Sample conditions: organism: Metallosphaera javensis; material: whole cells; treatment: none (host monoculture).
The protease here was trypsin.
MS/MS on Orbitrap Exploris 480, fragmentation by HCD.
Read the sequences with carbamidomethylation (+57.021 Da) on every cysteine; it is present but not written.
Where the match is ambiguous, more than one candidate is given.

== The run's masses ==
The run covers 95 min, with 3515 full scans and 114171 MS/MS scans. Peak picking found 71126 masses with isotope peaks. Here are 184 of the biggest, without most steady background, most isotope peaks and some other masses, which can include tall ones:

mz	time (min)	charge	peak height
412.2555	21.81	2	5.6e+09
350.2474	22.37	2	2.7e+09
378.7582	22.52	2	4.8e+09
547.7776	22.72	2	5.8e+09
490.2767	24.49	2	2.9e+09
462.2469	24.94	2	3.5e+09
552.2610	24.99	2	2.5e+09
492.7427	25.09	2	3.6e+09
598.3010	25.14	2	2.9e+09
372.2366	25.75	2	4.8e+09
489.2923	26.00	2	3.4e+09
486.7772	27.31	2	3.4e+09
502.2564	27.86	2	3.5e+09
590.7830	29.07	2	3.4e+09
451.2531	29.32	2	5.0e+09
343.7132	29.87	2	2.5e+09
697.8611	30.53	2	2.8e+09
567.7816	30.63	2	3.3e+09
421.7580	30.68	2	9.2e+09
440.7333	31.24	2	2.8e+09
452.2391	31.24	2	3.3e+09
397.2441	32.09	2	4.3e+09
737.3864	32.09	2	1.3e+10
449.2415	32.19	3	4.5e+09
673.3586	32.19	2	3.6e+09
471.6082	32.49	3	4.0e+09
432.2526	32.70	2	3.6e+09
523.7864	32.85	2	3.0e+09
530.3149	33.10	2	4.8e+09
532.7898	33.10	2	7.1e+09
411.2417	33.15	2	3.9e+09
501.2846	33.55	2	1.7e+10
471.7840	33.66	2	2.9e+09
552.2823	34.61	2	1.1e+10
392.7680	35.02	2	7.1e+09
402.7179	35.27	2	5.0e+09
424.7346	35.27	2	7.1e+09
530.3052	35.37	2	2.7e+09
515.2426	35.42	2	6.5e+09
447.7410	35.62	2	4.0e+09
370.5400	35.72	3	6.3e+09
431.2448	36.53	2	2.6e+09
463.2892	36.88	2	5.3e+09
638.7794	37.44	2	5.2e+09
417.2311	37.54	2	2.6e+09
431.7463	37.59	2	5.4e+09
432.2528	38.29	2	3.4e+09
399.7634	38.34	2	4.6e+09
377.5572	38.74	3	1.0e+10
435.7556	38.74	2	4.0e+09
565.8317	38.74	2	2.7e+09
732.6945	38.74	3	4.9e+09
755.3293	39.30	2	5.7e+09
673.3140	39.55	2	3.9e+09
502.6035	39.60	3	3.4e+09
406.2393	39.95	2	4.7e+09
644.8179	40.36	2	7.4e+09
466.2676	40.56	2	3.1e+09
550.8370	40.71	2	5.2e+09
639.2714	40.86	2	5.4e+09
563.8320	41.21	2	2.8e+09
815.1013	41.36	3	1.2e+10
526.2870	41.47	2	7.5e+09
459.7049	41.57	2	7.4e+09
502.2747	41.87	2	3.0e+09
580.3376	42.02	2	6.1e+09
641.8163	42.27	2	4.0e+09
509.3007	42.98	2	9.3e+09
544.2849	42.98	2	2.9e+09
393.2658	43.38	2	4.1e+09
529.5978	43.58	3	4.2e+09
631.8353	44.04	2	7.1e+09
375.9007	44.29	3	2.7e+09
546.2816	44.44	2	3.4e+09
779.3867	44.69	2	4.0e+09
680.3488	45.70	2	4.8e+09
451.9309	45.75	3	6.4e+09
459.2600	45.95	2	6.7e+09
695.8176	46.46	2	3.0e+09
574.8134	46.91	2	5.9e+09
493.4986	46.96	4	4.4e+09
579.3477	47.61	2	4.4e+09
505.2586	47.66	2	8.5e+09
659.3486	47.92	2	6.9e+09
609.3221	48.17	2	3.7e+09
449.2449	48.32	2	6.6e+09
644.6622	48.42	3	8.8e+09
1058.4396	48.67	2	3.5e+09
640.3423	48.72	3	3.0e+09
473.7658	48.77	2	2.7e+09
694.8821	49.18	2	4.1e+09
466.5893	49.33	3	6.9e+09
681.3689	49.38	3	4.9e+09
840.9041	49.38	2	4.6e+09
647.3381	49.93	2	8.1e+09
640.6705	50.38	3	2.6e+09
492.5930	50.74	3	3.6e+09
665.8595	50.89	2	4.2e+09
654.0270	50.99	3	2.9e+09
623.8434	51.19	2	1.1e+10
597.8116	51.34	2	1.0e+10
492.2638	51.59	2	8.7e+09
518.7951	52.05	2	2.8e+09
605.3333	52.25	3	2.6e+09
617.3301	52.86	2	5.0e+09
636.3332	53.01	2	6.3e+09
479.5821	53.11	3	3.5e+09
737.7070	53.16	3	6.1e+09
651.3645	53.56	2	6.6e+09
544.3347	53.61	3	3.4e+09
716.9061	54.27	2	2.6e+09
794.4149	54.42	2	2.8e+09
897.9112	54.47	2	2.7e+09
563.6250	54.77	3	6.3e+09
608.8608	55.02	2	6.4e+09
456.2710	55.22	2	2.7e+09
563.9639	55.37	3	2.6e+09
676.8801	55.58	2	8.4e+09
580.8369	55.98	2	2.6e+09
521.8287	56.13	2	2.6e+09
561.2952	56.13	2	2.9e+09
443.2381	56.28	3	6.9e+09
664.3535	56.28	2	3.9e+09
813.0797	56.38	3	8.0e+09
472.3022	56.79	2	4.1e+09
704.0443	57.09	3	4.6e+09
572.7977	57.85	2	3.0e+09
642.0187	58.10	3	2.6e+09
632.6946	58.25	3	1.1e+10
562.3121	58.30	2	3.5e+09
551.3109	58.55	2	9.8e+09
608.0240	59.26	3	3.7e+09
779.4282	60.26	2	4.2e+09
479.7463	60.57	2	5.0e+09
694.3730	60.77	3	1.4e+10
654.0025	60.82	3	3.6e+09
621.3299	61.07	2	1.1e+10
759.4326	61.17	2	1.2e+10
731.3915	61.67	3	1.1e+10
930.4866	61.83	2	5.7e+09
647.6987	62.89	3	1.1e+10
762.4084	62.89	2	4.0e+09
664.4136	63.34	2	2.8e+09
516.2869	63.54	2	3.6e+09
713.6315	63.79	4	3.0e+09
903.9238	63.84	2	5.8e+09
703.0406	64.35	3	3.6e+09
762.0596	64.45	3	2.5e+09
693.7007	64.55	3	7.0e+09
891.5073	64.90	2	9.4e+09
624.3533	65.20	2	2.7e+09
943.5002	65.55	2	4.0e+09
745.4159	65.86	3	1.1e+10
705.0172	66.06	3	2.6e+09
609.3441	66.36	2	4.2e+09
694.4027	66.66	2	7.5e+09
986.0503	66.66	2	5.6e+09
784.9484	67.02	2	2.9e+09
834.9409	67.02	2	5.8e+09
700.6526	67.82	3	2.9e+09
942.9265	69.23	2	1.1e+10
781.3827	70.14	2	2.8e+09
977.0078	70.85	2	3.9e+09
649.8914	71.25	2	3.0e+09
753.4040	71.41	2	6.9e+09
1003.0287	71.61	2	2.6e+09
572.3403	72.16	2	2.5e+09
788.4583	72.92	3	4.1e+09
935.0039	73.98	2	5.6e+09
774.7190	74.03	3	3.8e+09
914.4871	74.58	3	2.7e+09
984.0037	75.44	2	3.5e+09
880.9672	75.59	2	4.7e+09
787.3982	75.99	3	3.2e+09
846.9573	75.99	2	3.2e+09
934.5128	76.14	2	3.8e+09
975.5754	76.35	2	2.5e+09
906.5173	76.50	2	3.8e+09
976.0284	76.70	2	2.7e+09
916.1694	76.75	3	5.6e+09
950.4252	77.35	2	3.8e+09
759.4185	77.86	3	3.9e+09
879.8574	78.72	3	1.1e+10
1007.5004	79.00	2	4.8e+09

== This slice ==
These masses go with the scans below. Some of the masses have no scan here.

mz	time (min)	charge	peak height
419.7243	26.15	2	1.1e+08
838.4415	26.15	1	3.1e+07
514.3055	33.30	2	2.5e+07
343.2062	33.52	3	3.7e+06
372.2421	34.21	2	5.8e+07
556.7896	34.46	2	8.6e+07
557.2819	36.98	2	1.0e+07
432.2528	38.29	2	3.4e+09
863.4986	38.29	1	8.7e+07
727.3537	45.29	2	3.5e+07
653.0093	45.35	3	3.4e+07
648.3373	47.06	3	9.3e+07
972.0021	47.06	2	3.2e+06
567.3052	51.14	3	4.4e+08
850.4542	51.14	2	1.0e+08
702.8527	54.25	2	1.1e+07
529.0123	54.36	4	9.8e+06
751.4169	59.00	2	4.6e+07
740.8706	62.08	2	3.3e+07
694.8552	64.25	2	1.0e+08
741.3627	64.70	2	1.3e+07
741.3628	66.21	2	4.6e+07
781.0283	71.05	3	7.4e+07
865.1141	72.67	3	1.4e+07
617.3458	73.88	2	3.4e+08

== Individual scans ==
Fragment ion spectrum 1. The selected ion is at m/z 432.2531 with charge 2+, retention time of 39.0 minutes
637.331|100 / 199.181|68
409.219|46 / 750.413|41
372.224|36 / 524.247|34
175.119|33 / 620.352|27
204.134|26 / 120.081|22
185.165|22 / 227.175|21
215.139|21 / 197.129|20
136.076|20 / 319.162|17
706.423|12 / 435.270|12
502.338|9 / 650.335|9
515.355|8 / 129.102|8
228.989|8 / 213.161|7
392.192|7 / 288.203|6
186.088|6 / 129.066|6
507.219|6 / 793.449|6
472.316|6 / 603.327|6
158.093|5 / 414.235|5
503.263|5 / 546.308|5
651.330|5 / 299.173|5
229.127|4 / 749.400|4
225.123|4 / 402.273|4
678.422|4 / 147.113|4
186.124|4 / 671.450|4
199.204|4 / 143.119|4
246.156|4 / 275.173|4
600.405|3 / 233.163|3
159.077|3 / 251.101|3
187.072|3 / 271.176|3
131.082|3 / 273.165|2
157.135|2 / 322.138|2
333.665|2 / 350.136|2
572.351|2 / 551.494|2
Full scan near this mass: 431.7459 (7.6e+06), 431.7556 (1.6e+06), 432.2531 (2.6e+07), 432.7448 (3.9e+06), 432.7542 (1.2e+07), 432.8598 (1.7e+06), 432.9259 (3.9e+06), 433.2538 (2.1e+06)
Potential peptides: {"ILIDYAR": "95%"}
Labelled peaks:
136.076	Y immonium
158.093	y1-NH3+
175.119	y1+
199.181	a2+
227.175	b2+
229.127	y2-NH3+
246.156	y2+
350.136	internal-DYA
392.192	y3-NH3+
409.219	y3+
507.219	y4-NH3+
524.247	y4+
637.331	y5+
750.413	y6+
Apparently also in the isolation window: IVFMPAGK [z=2] - y1+ 147.113, y2+ 204.134, b2+ 213.161, y3+ 275.173, y4+ 372.224, y5+ 503.263, y6+ 650.335, y7+ 749.400

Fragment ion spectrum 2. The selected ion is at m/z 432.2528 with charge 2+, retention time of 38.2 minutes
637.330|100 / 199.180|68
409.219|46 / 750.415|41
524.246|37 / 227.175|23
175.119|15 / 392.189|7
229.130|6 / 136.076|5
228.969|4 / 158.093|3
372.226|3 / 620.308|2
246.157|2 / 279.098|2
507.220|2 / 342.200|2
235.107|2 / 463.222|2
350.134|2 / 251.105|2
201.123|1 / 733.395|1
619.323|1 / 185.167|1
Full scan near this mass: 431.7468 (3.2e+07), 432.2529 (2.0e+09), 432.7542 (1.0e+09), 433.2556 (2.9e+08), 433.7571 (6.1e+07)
The same precursor as scan 1. Shared peaks include scan 1's b2+, y1+, y2+, y3+, y4+, y5+ and y6+.
Potential peptides: {"ILIDYAR": "98%"}
Labelled peaks:
136.076	Y immonium
158.093	y1-NH3+
175.119	y1+
199.180	a2+
227.175	b2+
229.130	y2-NH3+
235.107	internal-YA
246.157	y2+
279.098	internal-DY
342.200	internal-LID
350.134	internal-DYA
392.189	y3-NH3+
409.219	y3+
463.222	internal-IDYA
507.220	y4-NH3+
524.246	y4+
619.323	y5-H2O+
620.308	y5-NH3+
637.330	y5+
733.395	y6-NH3+
750.415	y6+

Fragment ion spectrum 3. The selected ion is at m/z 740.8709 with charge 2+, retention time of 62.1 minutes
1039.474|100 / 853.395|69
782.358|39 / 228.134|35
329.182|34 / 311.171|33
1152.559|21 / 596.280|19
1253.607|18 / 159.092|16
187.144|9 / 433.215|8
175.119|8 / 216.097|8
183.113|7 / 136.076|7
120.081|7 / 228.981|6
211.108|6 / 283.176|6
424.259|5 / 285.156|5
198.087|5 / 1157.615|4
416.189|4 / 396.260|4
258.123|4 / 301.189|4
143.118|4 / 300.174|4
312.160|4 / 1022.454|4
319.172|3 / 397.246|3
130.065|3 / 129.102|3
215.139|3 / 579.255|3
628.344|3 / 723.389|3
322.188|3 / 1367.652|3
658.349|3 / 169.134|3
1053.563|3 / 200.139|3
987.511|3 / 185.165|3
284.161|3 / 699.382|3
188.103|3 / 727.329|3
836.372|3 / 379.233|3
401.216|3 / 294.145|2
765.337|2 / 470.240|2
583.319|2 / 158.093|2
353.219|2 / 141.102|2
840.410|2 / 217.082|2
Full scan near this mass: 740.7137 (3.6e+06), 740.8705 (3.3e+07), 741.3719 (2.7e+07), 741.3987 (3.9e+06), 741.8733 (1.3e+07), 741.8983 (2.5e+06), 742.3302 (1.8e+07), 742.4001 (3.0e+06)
Potential peptides: {"LNTLWAWYNGSR": "99%"}
Labelled peaks:
136.076	Y immonium
158.093	y1-NH3+
159.092	W immonium
175.119	y1+
187.144	internal-TL-CO
188.103	internal-NT-CO
198.087	internal-NT-H2O
200.139	a2+
211.108	b2-NH3+
215.139	internal-TL
216.097	internal-NT
228.134	b2+
258.123	internal-WA
301.189	a3+
311.171	b3-H2O+
319.172	y3+
329.182	b3+
401.216	internal-TLW
416.189	y4-NH3+
424.259	b4-H2O+
433.215	y4+
579.255	y5-NH3+
596.280	y5+
628.344	b5+
699.382	b6+
765.337	y6-NH3+
782.358	y6+
836.372	y7-NH3+
853.395	y7+
1022.454	y8-NH3+
1039.474	y8+
1152.559	y9+
1253.607	y10+
1367.652	y11+

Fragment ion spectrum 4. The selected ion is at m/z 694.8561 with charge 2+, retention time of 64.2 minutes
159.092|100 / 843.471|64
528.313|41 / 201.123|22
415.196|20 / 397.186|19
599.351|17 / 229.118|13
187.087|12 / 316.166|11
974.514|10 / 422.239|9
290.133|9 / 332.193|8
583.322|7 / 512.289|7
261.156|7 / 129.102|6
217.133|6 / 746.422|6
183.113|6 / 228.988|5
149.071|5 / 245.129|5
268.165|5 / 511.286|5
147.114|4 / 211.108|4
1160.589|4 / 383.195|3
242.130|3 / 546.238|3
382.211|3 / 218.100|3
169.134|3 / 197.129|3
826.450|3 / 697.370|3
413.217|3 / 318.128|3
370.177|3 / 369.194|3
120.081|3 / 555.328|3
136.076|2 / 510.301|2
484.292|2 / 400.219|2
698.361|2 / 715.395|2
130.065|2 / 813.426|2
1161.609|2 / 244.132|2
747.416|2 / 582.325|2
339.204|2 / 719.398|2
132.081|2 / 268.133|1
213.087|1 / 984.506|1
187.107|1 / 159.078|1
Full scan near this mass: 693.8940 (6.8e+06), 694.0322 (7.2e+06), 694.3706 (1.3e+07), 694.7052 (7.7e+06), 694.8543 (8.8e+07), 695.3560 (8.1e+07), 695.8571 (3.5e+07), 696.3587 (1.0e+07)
Potential peptides: {"EVWMPFAPVANK": "99%"}
Labelled peaks:
120.081	F immonium
129.102	y1-H2O+
147.114	y1+
159.092	W immonium
169.134	internal-PV-CO
197.129	internal-PV
201.123	a2+
211.108	b2-H2O+
217.133	internal-PF-CO
229.118	b2+
244.132	y2-NH3+
245.129	internal-PF
261.156	y2+
268.165	internal-APV
290.133	internal-WM-CO
316.166	internal-PFA
318.128	internal-WM
332.193	y3+
339.204	internal-APVA
382.211	internal-PVAN
397.186	b3-H2O+
413.217	internal-PFAP
415.196	b3+
422.239	y8++
511.286	y5-NH3+
512.289	internal-PFAPV
528.313	y5+
546.238	b4+
582.325	y6-NH3+
583.322	internal-PFAPVA
599.351	y6+
746.422	y7+
826.450	y8-NH3+
843.471	y8+
974.514	y9+
1160.589	y10+

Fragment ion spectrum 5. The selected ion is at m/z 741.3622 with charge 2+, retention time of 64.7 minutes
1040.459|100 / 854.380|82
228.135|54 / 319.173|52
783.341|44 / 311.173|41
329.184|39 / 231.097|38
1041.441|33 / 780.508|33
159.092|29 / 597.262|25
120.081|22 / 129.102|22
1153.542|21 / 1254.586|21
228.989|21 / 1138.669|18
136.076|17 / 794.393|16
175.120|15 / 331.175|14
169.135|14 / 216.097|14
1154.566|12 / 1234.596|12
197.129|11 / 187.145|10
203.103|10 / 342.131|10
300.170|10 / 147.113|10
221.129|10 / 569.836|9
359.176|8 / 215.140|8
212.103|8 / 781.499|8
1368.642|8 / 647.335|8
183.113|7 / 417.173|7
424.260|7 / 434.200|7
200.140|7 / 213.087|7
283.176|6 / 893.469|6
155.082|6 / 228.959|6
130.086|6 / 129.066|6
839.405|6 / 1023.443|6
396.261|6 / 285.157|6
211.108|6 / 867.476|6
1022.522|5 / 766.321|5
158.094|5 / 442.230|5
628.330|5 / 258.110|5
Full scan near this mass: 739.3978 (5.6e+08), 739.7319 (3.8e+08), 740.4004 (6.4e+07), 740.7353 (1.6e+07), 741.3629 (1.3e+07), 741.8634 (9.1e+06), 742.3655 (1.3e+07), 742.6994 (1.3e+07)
Relative to scan 3, the neutral mass is about 0.98 Da heavier. Recurring here: that scan's b2+, b3+, y1+ and y3+. Moved by the same mass: that scan's y4+ to 434.200, y5+ to 597.262, y6+ to 783.341, y7+ to 854.380, y8+ to 1040.459.
Potential peptides: {"LNTLWAWYN[+0.9840]GSR": "99%"}
Labelled peaks:
136.076	Y immonium
158.094	y1-NH3+
159.092	W immonium
175.120	y1+
187.145	internal-TL-CO
197.129	internal-TL-H2O
200.140	a2+
211.108	b2-NH3+
215.140	internal-TL
216.097	internal-NT
228.135	b2+
300.170	internal-LW
311.173	b3-H2O+
319.173	y3+
329.184	b3+
417.173	y4-NH3+
424.260	b4-H2O+
434.200	y4+
597.262	y5+
766.321	y6-NH3+
783.341	y6+
854.380	y7+
1023.443	y8-NH3+
1040.459	y8+
1153.542	y9+
1254.586	y10+
1368.642	y11+

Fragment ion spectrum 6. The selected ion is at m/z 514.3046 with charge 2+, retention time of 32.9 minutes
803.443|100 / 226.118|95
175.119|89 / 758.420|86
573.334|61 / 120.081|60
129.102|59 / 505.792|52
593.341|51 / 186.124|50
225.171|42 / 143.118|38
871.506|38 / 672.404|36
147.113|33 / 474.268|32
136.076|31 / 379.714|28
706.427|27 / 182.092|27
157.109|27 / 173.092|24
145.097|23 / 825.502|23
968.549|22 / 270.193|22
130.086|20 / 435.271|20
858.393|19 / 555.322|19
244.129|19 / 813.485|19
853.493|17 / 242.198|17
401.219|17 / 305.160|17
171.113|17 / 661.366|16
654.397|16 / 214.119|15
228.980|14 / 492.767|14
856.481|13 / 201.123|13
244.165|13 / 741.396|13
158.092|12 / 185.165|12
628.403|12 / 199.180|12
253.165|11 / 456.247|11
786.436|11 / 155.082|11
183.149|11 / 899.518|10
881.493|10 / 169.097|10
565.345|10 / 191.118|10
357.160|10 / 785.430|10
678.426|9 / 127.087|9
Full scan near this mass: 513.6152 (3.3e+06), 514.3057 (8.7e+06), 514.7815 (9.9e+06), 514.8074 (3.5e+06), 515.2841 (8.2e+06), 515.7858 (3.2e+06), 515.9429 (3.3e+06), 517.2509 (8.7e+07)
Potential peptides: {"RLPPEIFR": "99%"}
Labelled peaks:
120.081	F immonium
157.109	y1-H2O+
158.092	y1-NH3+
175.119	y1+
242.198	a2+
253.165	b2-NH3+
270.193	b2+
305.160	y2-NH3+
379.714	y6++
435.271	y3+
505.792	parent-NH3++
565.345	a5+
593.341	b5+
661.366	y5+
678.426	a6+
706.427	b6+
741.396	y6-NH3+
758.420	y6+
825.502	a7+
853.493	b7+
871.506	y7+

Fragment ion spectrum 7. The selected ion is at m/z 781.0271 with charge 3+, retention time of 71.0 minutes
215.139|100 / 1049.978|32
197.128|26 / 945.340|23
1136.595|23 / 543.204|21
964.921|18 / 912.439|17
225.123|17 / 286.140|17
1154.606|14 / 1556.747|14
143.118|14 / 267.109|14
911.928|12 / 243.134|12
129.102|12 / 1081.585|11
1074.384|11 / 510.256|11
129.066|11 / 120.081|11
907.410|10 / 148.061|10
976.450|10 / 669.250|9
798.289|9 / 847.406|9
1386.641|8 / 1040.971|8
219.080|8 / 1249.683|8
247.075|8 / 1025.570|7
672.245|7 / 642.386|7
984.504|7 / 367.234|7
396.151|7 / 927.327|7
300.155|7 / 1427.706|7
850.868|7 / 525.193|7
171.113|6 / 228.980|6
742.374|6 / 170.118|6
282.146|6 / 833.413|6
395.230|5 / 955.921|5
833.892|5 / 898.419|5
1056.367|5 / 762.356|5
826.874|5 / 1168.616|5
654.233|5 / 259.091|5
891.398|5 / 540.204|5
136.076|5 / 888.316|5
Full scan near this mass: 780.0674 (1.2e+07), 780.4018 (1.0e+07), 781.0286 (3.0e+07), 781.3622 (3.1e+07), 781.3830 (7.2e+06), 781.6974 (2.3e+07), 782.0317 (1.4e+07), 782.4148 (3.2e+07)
Potential peptides: {"EIGLDLLRDELEGSEEHEEE": "99%"}
Labelled peaks:
143.118	internal-IG-CO
148.061	y1+
171.113	internal-IG
215.139	a2+
225.123	b2-H2O+
243.134	b2+
259.091	y2-H2O+
267.109	internal-EH
282.146	b3-H2O+
286.140	internal-GLD
300.155	b3+
395.230	b4-H2O+
396.151	internal-EEH
510.256	b5-H2O+
525.193	y4-H2O+
543.204	y4+
654.233	y5-H2O+
672.245	y5+
850.868	y14++
888.316	y7+
907.410	y15++
927.327	y8-H2O+
945.340	y8+
955.921	y16-H2O++
964.921	y16++
1025.570	b9+
1040.971	y18-H2O++
1049.978	y18++
1056.367	y9-H2O+
1074.384	y9+
1136.595	b10-H2O+
1154.606	b10+
1249.683	b11-H2O+

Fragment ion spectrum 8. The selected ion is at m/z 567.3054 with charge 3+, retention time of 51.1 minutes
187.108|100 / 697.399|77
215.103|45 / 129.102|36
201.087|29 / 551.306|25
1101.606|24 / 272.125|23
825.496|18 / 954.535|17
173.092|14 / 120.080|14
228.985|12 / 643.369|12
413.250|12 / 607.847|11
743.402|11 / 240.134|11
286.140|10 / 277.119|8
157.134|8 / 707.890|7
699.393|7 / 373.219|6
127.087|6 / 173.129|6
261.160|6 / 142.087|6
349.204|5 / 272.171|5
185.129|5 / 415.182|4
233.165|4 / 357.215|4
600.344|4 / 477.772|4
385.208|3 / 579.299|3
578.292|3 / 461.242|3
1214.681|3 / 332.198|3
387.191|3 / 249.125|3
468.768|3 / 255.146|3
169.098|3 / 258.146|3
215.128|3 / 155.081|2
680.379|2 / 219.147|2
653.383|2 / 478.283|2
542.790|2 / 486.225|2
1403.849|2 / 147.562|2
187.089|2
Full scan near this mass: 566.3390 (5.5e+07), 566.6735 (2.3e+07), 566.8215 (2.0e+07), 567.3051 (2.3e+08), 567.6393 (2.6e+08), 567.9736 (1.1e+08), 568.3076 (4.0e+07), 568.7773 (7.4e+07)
Potential peptides: {"DVAEAIFEKPNITPR": "99%"}
Labelled peaks:
120.080	F immonium
157.134	internal-AI-CO
173.092	internal-AE-CO
185.129	internal-AI
187.108	a2+
201.087	internal-AE
215.103	b2+
233.165	internal-IF-CO
249.125	internal-FE-CO
255.146	y2-NH3+
258.146	a3+
261.160	internal-IF
272.125	internal-AEA
272.171	y2+
277.119	internal-FE
286.140	b3+
332.198	internal-AIF
349.204	y6++
373.219	y3+
385.208	internal-AEAI
413.250	y7++
415.182	b4+
461.242	internal-EAIF
468.768	y8-H2O++
477.772	y8++
542.790	y9-NH3++
551.306	y9++
600.344	y5+
607.847	y10++
643.369	y11++
697.399	y6+
707.890	y12++
743.402	y13++
825.496	y7+
954.535	y8+
1101.606	y9+
1214.681	y10+

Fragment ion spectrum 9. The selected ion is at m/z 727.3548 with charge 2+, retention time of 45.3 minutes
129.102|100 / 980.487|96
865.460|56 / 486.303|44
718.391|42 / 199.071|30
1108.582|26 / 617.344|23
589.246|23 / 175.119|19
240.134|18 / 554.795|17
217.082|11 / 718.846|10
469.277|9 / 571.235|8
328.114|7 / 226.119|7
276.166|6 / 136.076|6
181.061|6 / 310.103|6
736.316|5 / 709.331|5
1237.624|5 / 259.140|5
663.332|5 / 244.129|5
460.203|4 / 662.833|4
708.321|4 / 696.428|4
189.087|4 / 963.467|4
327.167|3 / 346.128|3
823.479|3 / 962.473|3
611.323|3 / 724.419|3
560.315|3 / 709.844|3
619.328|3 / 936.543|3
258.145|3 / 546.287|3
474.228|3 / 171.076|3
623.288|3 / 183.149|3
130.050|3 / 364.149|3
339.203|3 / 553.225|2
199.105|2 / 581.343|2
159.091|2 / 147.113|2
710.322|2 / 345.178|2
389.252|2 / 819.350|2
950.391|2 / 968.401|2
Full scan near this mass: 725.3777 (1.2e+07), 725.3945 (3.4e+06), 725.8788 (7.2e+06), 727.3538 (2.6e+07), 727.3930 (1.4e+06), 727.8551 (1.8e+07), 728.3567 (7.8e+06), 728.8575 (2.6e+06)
Potential peptides: {"[+42.0106]-SSEKDFTMPITR": "99%"}
Labelled peaks:
130.050	b1+
175.119	y1+
189.087	a2+
199.071	b2-H2O+
217.082	b2+
240.134	internal-EK-H2O
244.129	internal-KD
258.145	internal-EK
259.140	y2-NH3+
276.166	y2+
327.167	internal-SEK-H2O
328.114	b3-H2O+
345.178	internal-SEK
346.128	b3+
364.149	internal-DFT
389.252	y3+
460.203	internal-SEKD
469.277	y4-NH3+
486.303	y4+
546.287	y9-NH3++
554.795	y9++
571.235	b5-H2O+
589.246	b5+
617.344	y5+
662.833	y11++
663.332	y11++ 13C
708.321	a6+
718.391	y6+
718.846	parent-NH3++
736.316	b6+
819.350	b7-H2O+
865.460	y7+
950.391	b8-H2O+
962.473	y8-H2O+
963.467	y8-NH3+
968.401	b8+
980.487	y8+
1108.582	y9+
1237.624	y10+

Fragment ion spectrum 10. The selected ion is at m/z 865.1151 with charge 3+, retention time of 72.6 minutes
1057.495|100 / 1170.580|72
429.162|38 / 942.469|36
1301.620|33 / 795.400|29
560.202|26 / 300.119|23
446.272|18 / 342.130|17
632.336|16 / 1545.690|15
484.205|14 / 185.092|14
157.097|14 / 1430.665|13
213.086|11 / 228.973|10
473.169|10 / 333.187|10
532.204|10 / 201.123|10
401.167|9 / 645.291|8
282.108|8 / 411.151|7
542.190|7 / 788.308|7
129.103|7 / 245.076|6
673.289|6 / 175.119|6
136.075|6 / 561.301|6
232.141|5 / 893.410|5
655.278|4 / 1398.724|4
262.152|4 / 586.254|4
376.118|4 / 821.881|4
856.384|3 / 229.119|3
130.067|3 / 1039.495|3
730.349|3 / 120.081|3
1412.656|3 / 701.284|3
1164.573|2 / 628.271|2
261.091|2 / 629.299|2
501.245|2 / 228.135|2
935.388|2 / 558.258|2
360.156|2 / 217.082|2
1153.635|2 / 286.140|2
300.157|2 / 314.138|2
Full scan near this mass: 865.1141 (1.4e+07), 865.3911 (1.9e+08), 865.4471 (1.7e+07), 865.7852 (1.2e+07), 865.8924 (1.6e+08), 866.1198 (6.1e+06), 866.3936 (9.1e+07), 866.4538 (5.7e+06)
Potential peptides: none found

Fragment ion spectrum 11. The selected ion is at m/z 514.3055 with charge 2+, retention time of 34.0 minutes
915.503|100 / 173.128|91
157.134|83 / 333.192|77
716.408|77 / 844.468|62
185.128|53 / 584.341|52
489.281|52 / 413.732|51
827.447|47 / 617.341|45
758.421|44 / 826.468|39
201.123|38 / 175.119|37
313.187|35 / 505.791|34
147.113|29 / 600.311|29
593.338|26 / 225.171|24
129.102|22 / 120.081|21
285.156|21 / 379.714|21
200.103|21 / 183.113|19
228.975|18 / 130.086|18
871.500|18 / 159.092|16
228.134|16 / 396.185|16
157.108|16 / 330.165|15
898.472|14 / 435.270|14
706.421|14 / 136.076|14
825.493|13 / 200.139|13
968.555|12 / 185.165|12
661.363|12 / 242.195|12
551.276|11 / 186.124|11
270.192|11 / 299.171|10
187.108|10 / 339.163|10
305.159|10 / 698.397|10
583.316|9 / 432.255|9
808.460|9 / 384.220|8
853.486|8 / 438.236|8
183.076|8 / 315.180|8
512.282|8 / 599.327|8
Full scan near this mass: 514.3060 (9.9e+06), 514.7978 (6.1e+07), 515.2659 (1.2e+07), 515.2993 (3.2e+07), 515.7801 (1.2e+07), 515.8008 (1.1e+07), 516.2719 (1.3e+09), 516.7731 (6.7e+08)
The same precursor as scan 6. Shared peaks include that scan's b6+, b7+, y1+, y3+, y5+, y6+, y6++ and y7+.
Potential peptides: {"RLPPEIFR": "99%"}
Labelled peaks:
120.081	F immonium
157.108	y1-H2O+
175.119	y1+
242.195	a2+
270.192	b2+
305.159	y2-NH3+
379.714	y6++
435.270	y3+
505.791	parent-NH3++
593.338	b5+
661.363	y5+
706.421	b6+
758.421	y6+
825.493	a7+
853.486	b7+
871.500	y7+

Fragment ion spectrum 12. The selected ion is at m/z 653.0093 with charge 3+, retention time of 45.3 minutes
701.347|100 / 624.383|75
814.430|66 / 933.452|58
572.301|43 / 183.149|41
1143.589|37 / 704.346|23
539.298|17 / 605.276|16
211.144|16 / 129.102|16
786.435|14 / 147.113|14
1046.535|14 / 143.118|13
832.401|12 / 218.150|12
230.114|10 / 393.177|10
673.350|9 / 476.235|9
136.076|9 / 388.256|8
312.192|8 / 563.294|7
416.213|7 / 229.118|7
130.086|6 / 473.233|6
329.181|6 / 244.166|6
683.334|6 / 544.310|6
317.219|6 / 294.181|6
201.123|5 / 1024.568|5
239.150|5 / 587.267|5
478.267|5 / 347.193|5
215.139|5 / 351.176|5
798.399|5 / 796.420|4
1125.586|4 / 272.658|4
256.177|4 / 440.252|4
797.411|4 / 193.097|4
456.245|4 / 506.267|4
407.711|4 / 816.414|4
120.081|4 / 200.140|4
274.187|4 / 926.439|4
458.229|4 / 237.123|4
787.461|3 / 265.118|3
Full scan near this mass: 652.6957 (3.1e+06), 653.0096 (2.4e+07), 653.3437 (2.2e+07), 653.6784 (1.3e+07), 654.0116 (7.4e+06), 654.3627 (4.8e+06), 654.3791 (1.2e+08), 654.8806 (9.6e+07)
Potential peptides: {"VKGDGTE[+14.0157]IPITQVEEEAK": "60%", "VKGD[+14.0157]GTEIPITQVEEEAK": "20%", "VK[+14.0157]GDGTEIPITQVEEEAK": "10%"}
Labelled peaks for the first candidate:
129.102	y1-H2O+
130.086	y1-NH3+
147.113	y1+
200.140	y2-H2O+
201.123	y2-NH3+
211.144	b2-NH3+
215.139	internal-IT
218.150	y2+
229.118	internal-VE
230.114	internal-TQ
294.181	internal-PIT-H2O
312.192	internal-PIT
329.181	y3-H2O+
347.193	y3+
351.176	b7++
440.252	internal-PITQ
456.245	b9++
458.229	y4-H2O+
476.235	y4+
563.294	y10-H2O++
572.301	y10++
587.267	y5-H2O+
605.276	y5+
673.350	a7+
683.334	b7-H2O+
701.347	b7+
704.346	y6+
786.435	a8+
796.420	b8-H2O+
797.411	b8-NH3+
814.430	b8+
832.401	y7+
933.452	y8+
1024.568	b10+
1046.535	y9+
1125.586	y10-H2O+
1143.589	y10+

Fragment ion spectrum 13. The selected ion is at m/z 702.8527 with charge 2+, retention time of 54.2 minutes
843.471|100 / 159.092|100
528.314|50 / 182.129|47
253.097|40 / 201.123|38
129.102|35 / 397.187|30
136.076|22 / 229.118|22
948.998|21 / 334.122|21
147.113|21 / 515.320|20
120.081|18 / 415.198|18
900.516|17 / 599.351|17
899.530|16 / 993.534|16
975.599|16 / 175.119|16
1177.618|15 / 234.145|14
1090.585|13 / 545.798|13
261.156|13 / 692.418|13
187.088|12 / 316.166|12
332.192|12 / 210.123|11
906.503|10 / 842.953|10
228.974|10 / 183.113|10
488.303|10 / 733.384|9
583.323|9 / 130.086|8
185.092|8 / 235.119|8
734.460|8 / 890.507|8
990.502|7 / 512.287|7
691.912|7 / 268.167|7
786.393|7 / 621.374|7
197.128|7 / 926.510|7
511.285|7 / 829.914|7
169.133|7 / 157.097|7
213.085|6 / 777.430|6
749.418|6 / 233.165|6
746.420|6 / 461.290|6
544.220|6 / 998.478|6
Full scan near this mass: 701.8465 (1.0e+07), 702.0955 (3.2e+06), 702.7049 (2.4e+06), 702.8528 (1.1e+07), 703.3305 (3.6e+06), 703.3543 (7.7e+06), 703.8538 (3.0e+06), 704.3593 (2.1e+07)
Compared with scan 4, this peptide measures about 15.99 Da heavier. Recurring here: that scan's b3+, y1+, y2+, y3+, y5+, y6+, y7+ and y8+. Moved by the same mass: that scan's y9+ to 990.502.
Potential peptides: {"EVWM[+15.9949]PFAPVANK": "99%"}
Labelled peaks:
120.081	F immonium
129.102	y1-H2O+
130.086	y1-NH3+
147.113	y1+
159.092	W immonium
169.133	internal-PV-CO
197.128	internal-PV
201.123	a2+
229.118	b2+
261.156	y2+
268.167	internal-APV
316.166	internal-PFA
332.192	y3+
334.122	internal-WM[+15.9949]
397.187	b3-H2O+
415.198	b3+
511.285	y5-NH3+
512.287	internal-PFAPV
528.314	y5+
544.220	b4-H2O+
583.323	internal-PFAPVA
599.351	y6+
746.420	y7+
843.471	y8+
926.510	y9-CH4SO+
990.502	y9+

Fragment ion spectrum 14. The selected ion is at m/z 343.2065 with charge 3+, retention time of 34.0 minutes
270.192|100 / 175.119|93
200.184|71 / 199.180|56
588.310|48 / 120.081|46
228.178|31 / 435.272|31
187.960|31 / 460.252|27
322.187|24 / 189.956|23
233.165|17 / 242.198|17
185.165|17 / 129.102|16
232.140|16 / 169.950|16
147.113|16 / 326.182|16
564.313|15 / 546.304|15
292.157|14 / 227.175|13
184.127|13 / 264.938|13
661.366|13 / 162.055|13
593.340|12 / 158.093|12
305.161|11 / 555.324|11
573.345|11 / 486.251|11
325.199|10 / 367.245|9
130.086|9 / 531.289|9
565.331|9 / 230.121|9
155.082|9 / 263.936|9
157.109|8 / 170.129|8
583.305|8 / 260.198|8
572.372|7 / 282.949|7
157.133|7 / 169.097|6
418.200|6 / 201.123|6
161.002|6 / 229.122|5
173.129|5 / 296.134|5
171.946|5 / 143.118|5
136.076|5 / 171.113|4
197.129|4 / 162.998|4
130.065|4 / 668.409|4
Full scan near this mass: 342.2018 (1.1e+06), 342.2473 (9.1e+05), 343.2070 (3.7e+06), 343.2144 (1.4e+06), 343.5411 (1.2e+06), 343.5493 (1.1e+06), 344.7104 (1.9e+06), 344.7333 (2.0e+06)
Same neutral mass as scan 11, in a different charge state and at about the same time. Recurring here: that scan's b2+, b5+, y1+, y3+ and y5+.
Potential peptides: {"RLPPEIFR": "99%"}
Labelled peaks:
120.081	F immonium
157.109	y1-H2O+
158.093	y1-NH3+
175.119	y1+
184.127	b3++
242.198	a2+
270.192	b2+
305.161	y2-NH3+
322.187	y2+
367.245	b3+
435.272	y3+
546.304	y4-H2O+
564.313	y4+
593.340	b5+
661.366	y5+

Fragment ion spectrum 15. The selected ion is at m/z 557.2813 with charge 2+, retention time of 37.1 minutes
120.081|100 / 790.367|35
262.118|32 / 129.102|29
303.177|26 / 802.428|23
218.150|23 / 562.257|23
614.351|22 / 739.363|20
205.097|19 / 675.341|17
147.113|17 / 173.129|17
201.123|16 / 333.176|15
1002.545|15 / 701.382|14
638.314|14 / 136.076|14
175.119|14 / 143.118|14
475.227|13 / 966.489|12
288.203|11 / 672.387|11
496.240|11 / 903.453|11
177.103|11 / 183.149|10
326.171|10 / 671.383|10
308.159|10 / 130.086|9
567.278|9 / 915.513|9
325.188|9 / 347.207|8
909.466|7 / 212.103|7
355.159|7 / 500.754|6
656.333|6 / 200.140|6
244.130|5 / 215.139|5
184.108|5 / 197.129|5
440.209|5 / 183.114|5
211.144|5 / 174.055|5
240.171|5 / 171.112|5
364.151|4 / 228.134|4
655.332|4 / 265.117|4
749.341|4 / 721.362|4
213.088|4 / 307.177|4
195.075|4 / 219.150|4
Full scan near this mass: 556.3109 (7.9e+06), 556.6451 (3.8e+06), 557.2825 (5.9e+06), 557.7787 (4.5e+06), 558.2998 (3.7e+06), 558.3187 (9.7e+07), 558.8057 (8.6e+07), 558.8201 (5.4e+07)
Potential peptides: {"FGGLTAAYN[+0.9840]AK": "99%"}
Labelled peaks:
120.081	F immonium
129.102	y1-H2O+
130.086	y1-NH3+
136.076	Y immonium
143.118	internal-GL-CO
147.113	y1+
171.112	internal-GL
177.103	a2+
197.129	internal-LT-H2O
200.140	y2-H2O+
201.123	y2-NH3+
205.097	b2+
215.139	internal-LT
218.150	y2+
228.134	internal-GGL
244.130	internal-TAA
262.118	b3+
333.176	y3+
496.240	y4+
567.278	y5+
638.314	y6+
739.363	y7+
909.466	y9+
966.489	y10+

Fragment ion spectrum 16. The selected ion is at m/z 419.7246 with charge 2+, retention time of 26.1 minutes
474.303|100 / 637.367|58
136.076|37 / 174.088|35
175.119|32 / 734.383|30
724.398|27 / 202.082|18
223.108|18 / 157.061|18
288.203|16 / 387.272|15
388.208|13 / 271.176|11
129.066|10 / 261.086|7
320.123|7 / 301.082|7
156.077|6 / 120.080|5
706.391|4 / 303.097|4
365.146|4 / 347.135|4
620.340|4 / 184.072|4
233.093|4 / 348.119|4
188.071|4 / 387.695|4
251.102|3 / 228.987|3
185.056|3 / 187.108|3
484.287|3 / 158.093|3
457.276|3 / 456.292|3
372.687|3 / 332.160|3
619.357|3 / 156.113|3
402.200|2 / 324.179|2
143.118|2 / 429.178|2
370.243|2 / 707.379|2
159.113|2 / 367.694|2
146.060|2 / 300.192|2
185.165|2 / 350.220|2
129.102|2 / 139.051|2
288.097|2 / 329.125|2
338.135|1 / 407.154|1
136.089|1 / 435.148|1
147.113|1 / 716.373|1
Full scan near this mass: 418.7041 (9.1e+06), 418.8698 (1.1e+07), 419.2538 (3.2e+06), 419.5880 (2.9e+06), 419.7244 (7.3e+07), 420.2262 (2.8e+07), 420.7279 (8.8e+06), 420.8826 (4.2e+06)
Potential peptides: {"NSYSVLR": "99%"}
Labelled peaks:
136.076	Y immonium
158.093	y1-NH3+
159.113	internal-SV-CO
174.088	a2+
175.119	y1+
184.072	b2-H2O+
185.056	b2-NH3+
187.108	internal-SV
202.082	b2+
223.108	internal-SY-CO
233.093	internal-SY-H2O
251.102	internal-SY
271.176	y2-NH3+
288.203	y2+
300.192	internal-SVL
320.123	internal-SYS-H2O
338.135	internal-SYS
347.135	b3-H2O+
348.119	b3-NH3+
365.146	b3+
370.243	y3-NH3+
387.272	y3+
435.148	b4-NH3+
456.292	y4-H2O+
457.276	y4-NH3+
474.303	y4+
619.357	y5-H2O+
620.340	y5-NH3+
637.367	y5+
706.391	y6-H2O+
707.379	y6-NH3+
724.398	y6+

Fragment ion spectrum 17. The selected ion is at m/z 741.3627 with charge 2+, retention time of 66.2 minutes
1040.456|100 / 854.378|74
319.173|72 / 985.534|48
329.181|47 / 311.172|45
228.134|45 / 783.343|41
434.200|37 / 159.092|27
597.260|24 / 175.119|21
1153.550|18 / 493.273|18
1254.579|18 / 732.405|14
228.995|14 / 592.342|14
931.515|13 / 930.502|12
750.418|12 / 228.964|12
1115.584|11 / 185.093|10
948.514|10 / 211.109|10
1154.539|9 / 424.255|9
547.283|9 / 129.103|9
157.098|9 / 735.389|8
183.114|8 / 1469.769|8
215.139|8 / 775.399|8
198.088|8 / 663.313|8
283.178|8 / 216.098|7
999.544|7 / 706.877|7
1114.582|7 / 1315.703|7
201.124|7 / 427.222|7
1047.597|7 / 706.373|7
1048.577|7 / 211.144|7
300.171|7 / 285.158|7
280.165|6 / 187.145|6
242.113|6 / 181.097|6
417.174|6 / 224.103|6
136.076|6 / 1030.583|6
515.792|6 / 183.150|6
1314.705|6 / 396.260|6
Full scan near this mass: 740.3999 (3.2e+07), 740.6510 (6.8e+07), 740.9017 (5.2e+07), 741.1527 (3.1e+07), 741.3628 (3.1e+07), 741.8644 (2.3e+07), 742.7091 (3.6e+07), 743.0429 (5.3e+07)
Same precursor as scan 5. Shared peaks include scan 5's y3+, y4+, y5+, y6+, y7+, y8+, y9+ and y10+.
Potential peptides: {"LNTLWAWYN[+0.9840]GSR": "99%"}
Labelled peaks:
136.076	Y immonium
159.092	W immonium
175.119	y1+
187.145	internal-TL-CO
198.088	internal-NT-H2O
211.109	b2-NH3+
215.139	internal-TL
216.098	internal-NT
228.134	b2+
300.171	internal-LW
311.172	b3-H2O+
319.173	y3+
329.181	b3+
417.174	y4-NH3+
424.255	b4-H2O+
434.200	y4+
597.260	y5+
783.343	y6+
854.378	y7+
1040.456	y8+
1153.550	y9+
1254.579	y10+

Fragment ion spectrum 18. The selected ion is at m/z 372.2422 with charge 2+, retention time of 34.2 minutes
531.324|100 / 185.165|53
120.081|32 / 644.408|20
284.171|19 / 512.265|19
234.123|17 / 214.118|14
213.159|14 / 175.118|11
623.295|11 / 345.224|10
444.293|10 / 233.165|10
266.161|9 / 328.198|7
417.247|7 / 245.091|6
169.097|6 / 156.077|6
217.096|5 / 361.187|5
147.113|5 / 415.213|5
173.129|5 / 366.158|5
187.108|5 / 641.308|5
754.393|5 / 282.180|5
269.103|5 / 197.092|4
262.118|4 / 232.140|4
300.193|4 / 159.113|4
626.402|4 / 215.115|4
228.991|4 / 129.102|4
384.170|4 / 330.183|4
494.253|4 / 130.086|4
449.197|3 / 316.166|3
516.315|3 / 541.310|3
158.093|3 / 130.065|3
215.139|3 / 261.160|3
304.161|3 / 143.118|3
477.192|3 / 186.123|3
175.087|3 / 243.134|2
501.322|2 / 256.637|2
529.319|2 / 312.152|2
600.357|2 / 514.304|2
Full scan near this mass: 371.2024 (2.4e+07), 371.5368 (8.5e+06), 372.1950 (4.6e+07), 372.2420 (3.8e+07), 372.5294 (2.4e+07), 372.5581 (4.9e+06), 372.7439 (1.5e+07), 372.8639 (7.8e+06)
Potential peptides: {"VLSVLGR": "99%"}
Labelled peaks:
158.093	y1-NH3+
159.113	internal-SV-CO
169.097	internal-SV-H2O
175.118	y1+
185.165	a2+
187.108	internal-SV
213.159	b2+
215.115	y2-NH3+
232.140	y2+
282.180	b3-H2O+
300.193	b3+
328.198	y3-NH3+
345.224	y3+
444.293	y4+
531.324	y5+
626.402	y6-H2O+
644.408	y6+

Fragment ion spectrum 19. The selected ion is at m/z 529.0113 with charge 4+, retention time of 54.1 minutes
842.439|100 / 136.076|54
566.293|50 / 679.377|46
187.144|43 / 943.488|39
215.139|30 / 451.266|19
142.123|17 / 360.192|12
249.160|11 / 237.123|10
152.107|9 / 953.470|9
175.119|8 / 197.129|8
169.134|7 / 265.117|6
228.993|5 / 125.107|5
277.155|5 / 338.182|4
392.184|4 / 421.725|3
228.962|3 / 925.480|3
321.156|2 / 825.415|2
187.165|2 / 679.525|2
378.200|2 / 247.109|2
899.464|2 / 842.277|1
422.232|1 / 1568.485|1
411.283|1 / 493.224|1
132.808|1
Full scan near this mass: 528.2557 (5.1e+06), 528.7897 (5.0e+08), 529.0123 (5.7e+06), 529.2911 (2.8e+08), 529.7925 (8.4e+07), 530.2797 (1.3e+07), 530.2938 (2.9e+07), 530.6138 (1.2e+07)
Potential peptides: unknown
A peptide near this m/z would explain some peaks: LTYLDLYR [z=2] - y1+ 175.119, b2+ 215.139, y2+ 338.182, b3+ 378.200, y3+ 451.266, y4+ 566.293, y5+ 679.377, y6+ 842.439, y7+ 943.488

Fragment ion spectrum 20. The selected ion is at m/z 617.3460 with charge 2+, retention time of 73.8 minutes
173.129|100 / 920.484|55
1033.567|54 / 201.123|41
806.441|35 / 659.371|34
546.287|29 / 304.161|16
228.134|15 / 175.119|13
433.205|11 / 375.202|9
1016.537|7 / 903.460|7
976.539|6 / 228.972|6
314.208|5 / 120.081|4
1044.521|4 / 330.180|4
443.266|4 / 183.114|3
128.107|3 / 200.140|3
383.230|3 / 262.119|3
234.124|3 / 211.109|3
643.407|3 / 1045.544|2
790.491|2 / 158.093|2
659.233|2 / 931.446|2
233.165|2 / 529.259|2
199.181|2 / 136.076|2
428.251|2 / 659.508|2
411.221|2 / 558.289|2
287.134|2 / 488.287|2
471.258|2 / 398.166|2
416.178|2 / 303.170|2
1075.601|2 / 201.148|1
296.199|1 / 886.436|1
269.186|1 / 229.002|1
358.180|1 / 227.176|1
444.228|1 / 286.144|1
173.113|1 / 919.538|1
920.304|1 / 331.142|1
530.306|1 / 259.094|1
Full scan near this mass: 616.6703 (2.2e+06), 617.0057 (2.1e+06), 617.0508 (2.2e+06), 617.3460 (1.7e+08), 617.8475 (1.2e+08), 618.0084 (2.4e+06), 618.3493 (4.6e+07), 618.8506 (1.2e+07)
Potential peptides: {"SILNFLLEER": "99%"}
Labelled peaks:
120.081	F immonium
158.093	y1-NH3+
173.129	a2+
175.119	y1+
183.114	b2-H2O+
199.181	internal-IL-CO
200.140	internal-LN-CO
201.123	b2+
227.176	internal-IL
228.134	internal-LN
234.124	internal-NF-CO
259.094	internal-EE
262.119	internal-NF
287.134	y2-NH3+
296.199	b3-H2O+
304.161	y2+
314.208	b3+
375.202	internal-LNF
411.221	b4-NH3+
416.178	y3-NH3+
428.251	b4+
433.205	y3+
488.287	internal-ILNF
529.259	y4-NH3+
546.287	y4+
558.289	b5-NH3+
659.371	y5+
806.441	y6+
903.460	y7-NH3+
920.484	y7+
1016.537	y8-NH3+
1033.567	y8+

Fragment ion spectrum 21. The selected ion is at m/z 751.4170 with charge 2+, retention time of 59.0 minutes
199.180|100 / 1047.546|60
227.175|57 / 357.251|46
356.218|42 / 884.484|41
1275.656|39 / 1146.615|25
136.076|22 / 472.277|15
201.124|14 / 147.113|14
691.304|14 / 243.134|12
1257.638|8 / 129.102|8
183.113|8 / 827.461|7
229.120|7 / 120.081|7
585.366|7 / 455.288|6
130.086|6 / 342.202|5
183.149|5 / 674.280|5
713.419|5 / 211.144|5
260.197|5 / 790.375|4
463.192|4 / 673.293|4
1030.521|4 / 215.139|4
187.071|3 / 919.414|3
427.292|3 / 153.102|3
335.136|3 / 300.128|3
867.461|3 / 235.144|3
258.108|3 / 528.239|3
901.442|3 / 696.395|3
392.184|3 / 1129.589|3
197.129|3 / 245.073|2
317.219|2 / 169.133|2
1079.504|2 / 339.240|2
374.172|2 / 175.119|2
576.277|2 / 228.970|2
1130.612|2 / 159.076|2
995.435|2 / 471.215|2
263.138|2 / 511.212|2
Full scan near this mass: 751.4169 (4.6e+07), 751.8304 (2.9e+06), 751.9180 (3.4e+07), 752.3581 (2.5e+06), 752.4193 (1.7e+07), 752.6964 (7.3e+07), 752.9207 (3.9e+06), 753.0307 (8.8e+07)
Potential peptides: {"LIDIYGNQLDPLK": "99%"}
Labelled peaks:
129.102	y1-H2O+
130.086	y1-NH3+
136.076	Y immonium
147.113	y1+
183.149	internal-PL-CO
199.180	a2+
201.124	internal-ID-CO
211.144	internal-PL
227.175	b2+
229.120	internal-ID
260.197	y2+
300.128	internal-GNQ
335.136	internal-YGN
339.240	y3-H2O+
342.202	b3+
357.251	y3+
392.184	internal-DIY
427.292	a4+
455.288	b4+
463.192	internal-YGNQ
472.277	y4+
585.366	y5+
696.395	y6-NH3+
713.419	y6+
827.461	y7+
867.461	y8-NH3+
884.484	y8+
1030.521	y9-NH3+
1047.546	y9+
1257.638	y11-H2O+
1275.656	y11+

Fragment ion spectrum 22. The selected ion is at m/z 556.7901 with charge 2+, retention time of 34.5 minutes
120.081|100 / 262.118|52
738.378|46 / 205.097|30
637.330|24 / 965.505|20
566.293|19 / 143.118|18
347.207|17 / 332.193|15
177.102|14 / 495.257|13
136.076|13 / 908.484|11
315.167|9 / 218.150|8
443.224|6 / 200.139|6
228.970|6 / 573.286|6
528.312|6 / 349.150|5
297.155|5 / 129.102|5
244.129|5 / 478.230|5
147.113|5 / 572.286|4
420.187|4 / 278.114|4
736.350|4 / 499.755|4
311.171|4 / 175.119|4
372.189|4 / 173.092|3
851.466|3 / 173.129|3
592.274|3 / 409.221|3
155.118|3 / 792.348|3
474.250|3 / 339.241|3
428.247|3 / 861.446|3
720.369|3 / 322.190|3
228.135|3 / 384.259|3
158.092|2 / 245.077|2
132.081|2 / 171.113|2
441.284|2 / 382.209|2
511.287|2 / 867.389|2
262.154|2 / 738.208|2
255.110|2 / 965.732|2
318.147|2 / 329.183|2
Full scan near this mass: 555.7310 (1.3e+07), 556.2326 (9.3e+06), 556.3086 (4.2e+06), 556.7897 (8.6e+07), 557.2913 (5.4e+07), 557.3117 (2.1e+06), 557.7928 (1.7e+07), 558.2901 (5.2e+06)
Relative to scan 15, this peptide measures about 0.98 Da lighter. Recurring here: scan 15's b2+, b3+, y1+ and y2+. Moved by the same mass: that scan's y3+ to 332.193, y4+ to 495.257, y5+ to 566.293, y6+ to 637.330, y7+ to 738.378.
Potential peptides: {"FGGLTAAYNAK": "99%"}
Labelled peaks:
120.081	F immonium
129.102	y1-H2O+
136.076	Y immonium
143.118	internal-GL-CO
147.113	y1+
171.113	internal-GL
173.092	internal-TA
177.102	a2+
200.139	y2-H2O+
205.097	b2+
218.150	y2+
228.135	internal-GGL
244.129	internal-TAA
262.118	b3+
278.114	internal-YN
315.167	y3-NH3+
329.183	internal-GGLT
332.193	y3+
349.150	internal-AYN
420.187	internal-AAYN
474.250	y10-H2O++
478.230	y4-NH3+
495.257	y4+
566.293	y5+
637.330	y6+
720.369	y7-H2O+
738.378	y7+
851.466	y8+
908.484	y9+
965.505	y10+

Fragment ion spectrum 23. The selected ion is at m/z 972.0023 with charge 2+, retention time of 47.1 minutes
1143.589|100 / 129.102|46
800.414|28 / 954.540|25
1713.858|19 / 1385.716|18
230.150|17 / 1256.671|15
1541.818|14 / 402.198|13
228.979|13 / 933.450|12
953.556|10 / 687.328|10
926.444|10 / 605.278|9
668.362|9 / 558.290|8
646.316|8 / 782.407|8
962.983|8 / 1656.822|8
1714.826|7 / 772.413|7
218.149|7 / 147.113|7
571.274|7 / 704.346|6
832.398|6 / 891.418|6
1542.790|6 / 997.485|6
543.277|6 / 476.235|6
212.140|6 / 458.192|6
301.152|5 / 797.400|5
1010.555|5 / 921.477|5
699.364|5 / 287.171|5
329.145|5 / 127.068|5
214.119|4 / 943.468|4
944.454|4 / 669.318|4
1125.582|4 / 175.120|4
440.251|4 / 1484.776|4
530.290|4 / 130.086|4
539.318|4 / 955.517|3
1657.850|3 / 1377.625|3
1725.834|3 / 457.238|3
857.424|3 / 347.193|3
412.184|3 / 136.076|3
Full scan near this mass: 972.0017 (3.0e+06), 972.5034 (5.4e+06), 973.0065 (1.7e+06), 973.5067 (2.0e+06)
Potential peptides: {"VKGDGTEIPITQVEEEAK": "99%"}
Labelled peaks:
129.102	y1-H2O+
130.086	y1-NH3+
147.113	y1+
218.149	y2+
301.152	internal-KGD
347.193	y3+
440.251	internal-PITQ
457.238	b5+
476.235	y4+
530.290	a6+
539.318	internal-PITQV
558.290	b6+
605.278	y5+
668.362	internal-PITQVE
669.318	b7-H2O+
687.328	b7+
704.346	y6+
782.407	b8-H2O+
800.414	b8+
832.398	y7+
933.450	y8+
1010.555	b10+
1125.582	y10-H2O+
1143.589	y10+
1256.671	y11+
1385.716	y12+
1725.834	b16+

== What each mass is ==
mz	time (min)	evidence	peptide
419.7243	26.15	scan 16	NSYSVLR
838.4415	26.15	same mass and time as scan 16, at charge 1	NSYSVLR
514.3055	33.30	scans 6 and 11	RLPPEIFR
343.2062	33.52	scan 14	RLPPEIFR
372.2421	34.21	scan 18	VLSVLGR
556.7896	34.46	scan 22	FGGLTAAYNAK
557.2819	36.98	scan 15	FGGLTAAYN[+0.9840]AK
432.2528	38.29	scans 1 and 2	ILIDYAR
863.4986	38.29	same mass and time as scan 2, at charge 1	ILIDYAR
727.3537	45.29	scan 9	[+42.0106]-SSEKDFTMPITR
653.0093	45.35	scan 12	VKGDGTE[+14.0157]IPITQVEEEAK (site uncertain)
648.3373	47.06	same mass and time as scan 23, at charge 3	VKGDGTEIPITQVEEEAK
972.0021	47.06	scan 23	VKGDGTEIPITQVEEEAK
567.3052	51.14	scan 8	DVAEAIFEKPNITPR
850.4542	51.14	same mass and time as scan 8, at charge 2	DVAEAIFEKPNITPR
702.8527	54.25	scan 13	EVWM[+15.9949]PFAPVANK
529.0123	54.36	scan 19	unassigned
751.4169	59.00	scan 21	LIDIYGNQLDPLK
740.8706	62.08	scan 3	LNTLWAWYNGSR
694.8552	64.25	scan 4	EVWMPFAPVANK
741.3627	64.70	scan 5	LNTLWAWYN[+0.9840]GSR
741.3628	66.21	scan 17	LNTLWAWYN[+0.9840]GSR
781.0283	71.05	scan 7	EIGLDLLRDELEGSEEHEEE
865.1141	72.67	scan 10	unassigned
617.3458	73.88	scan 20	SILNFLLEER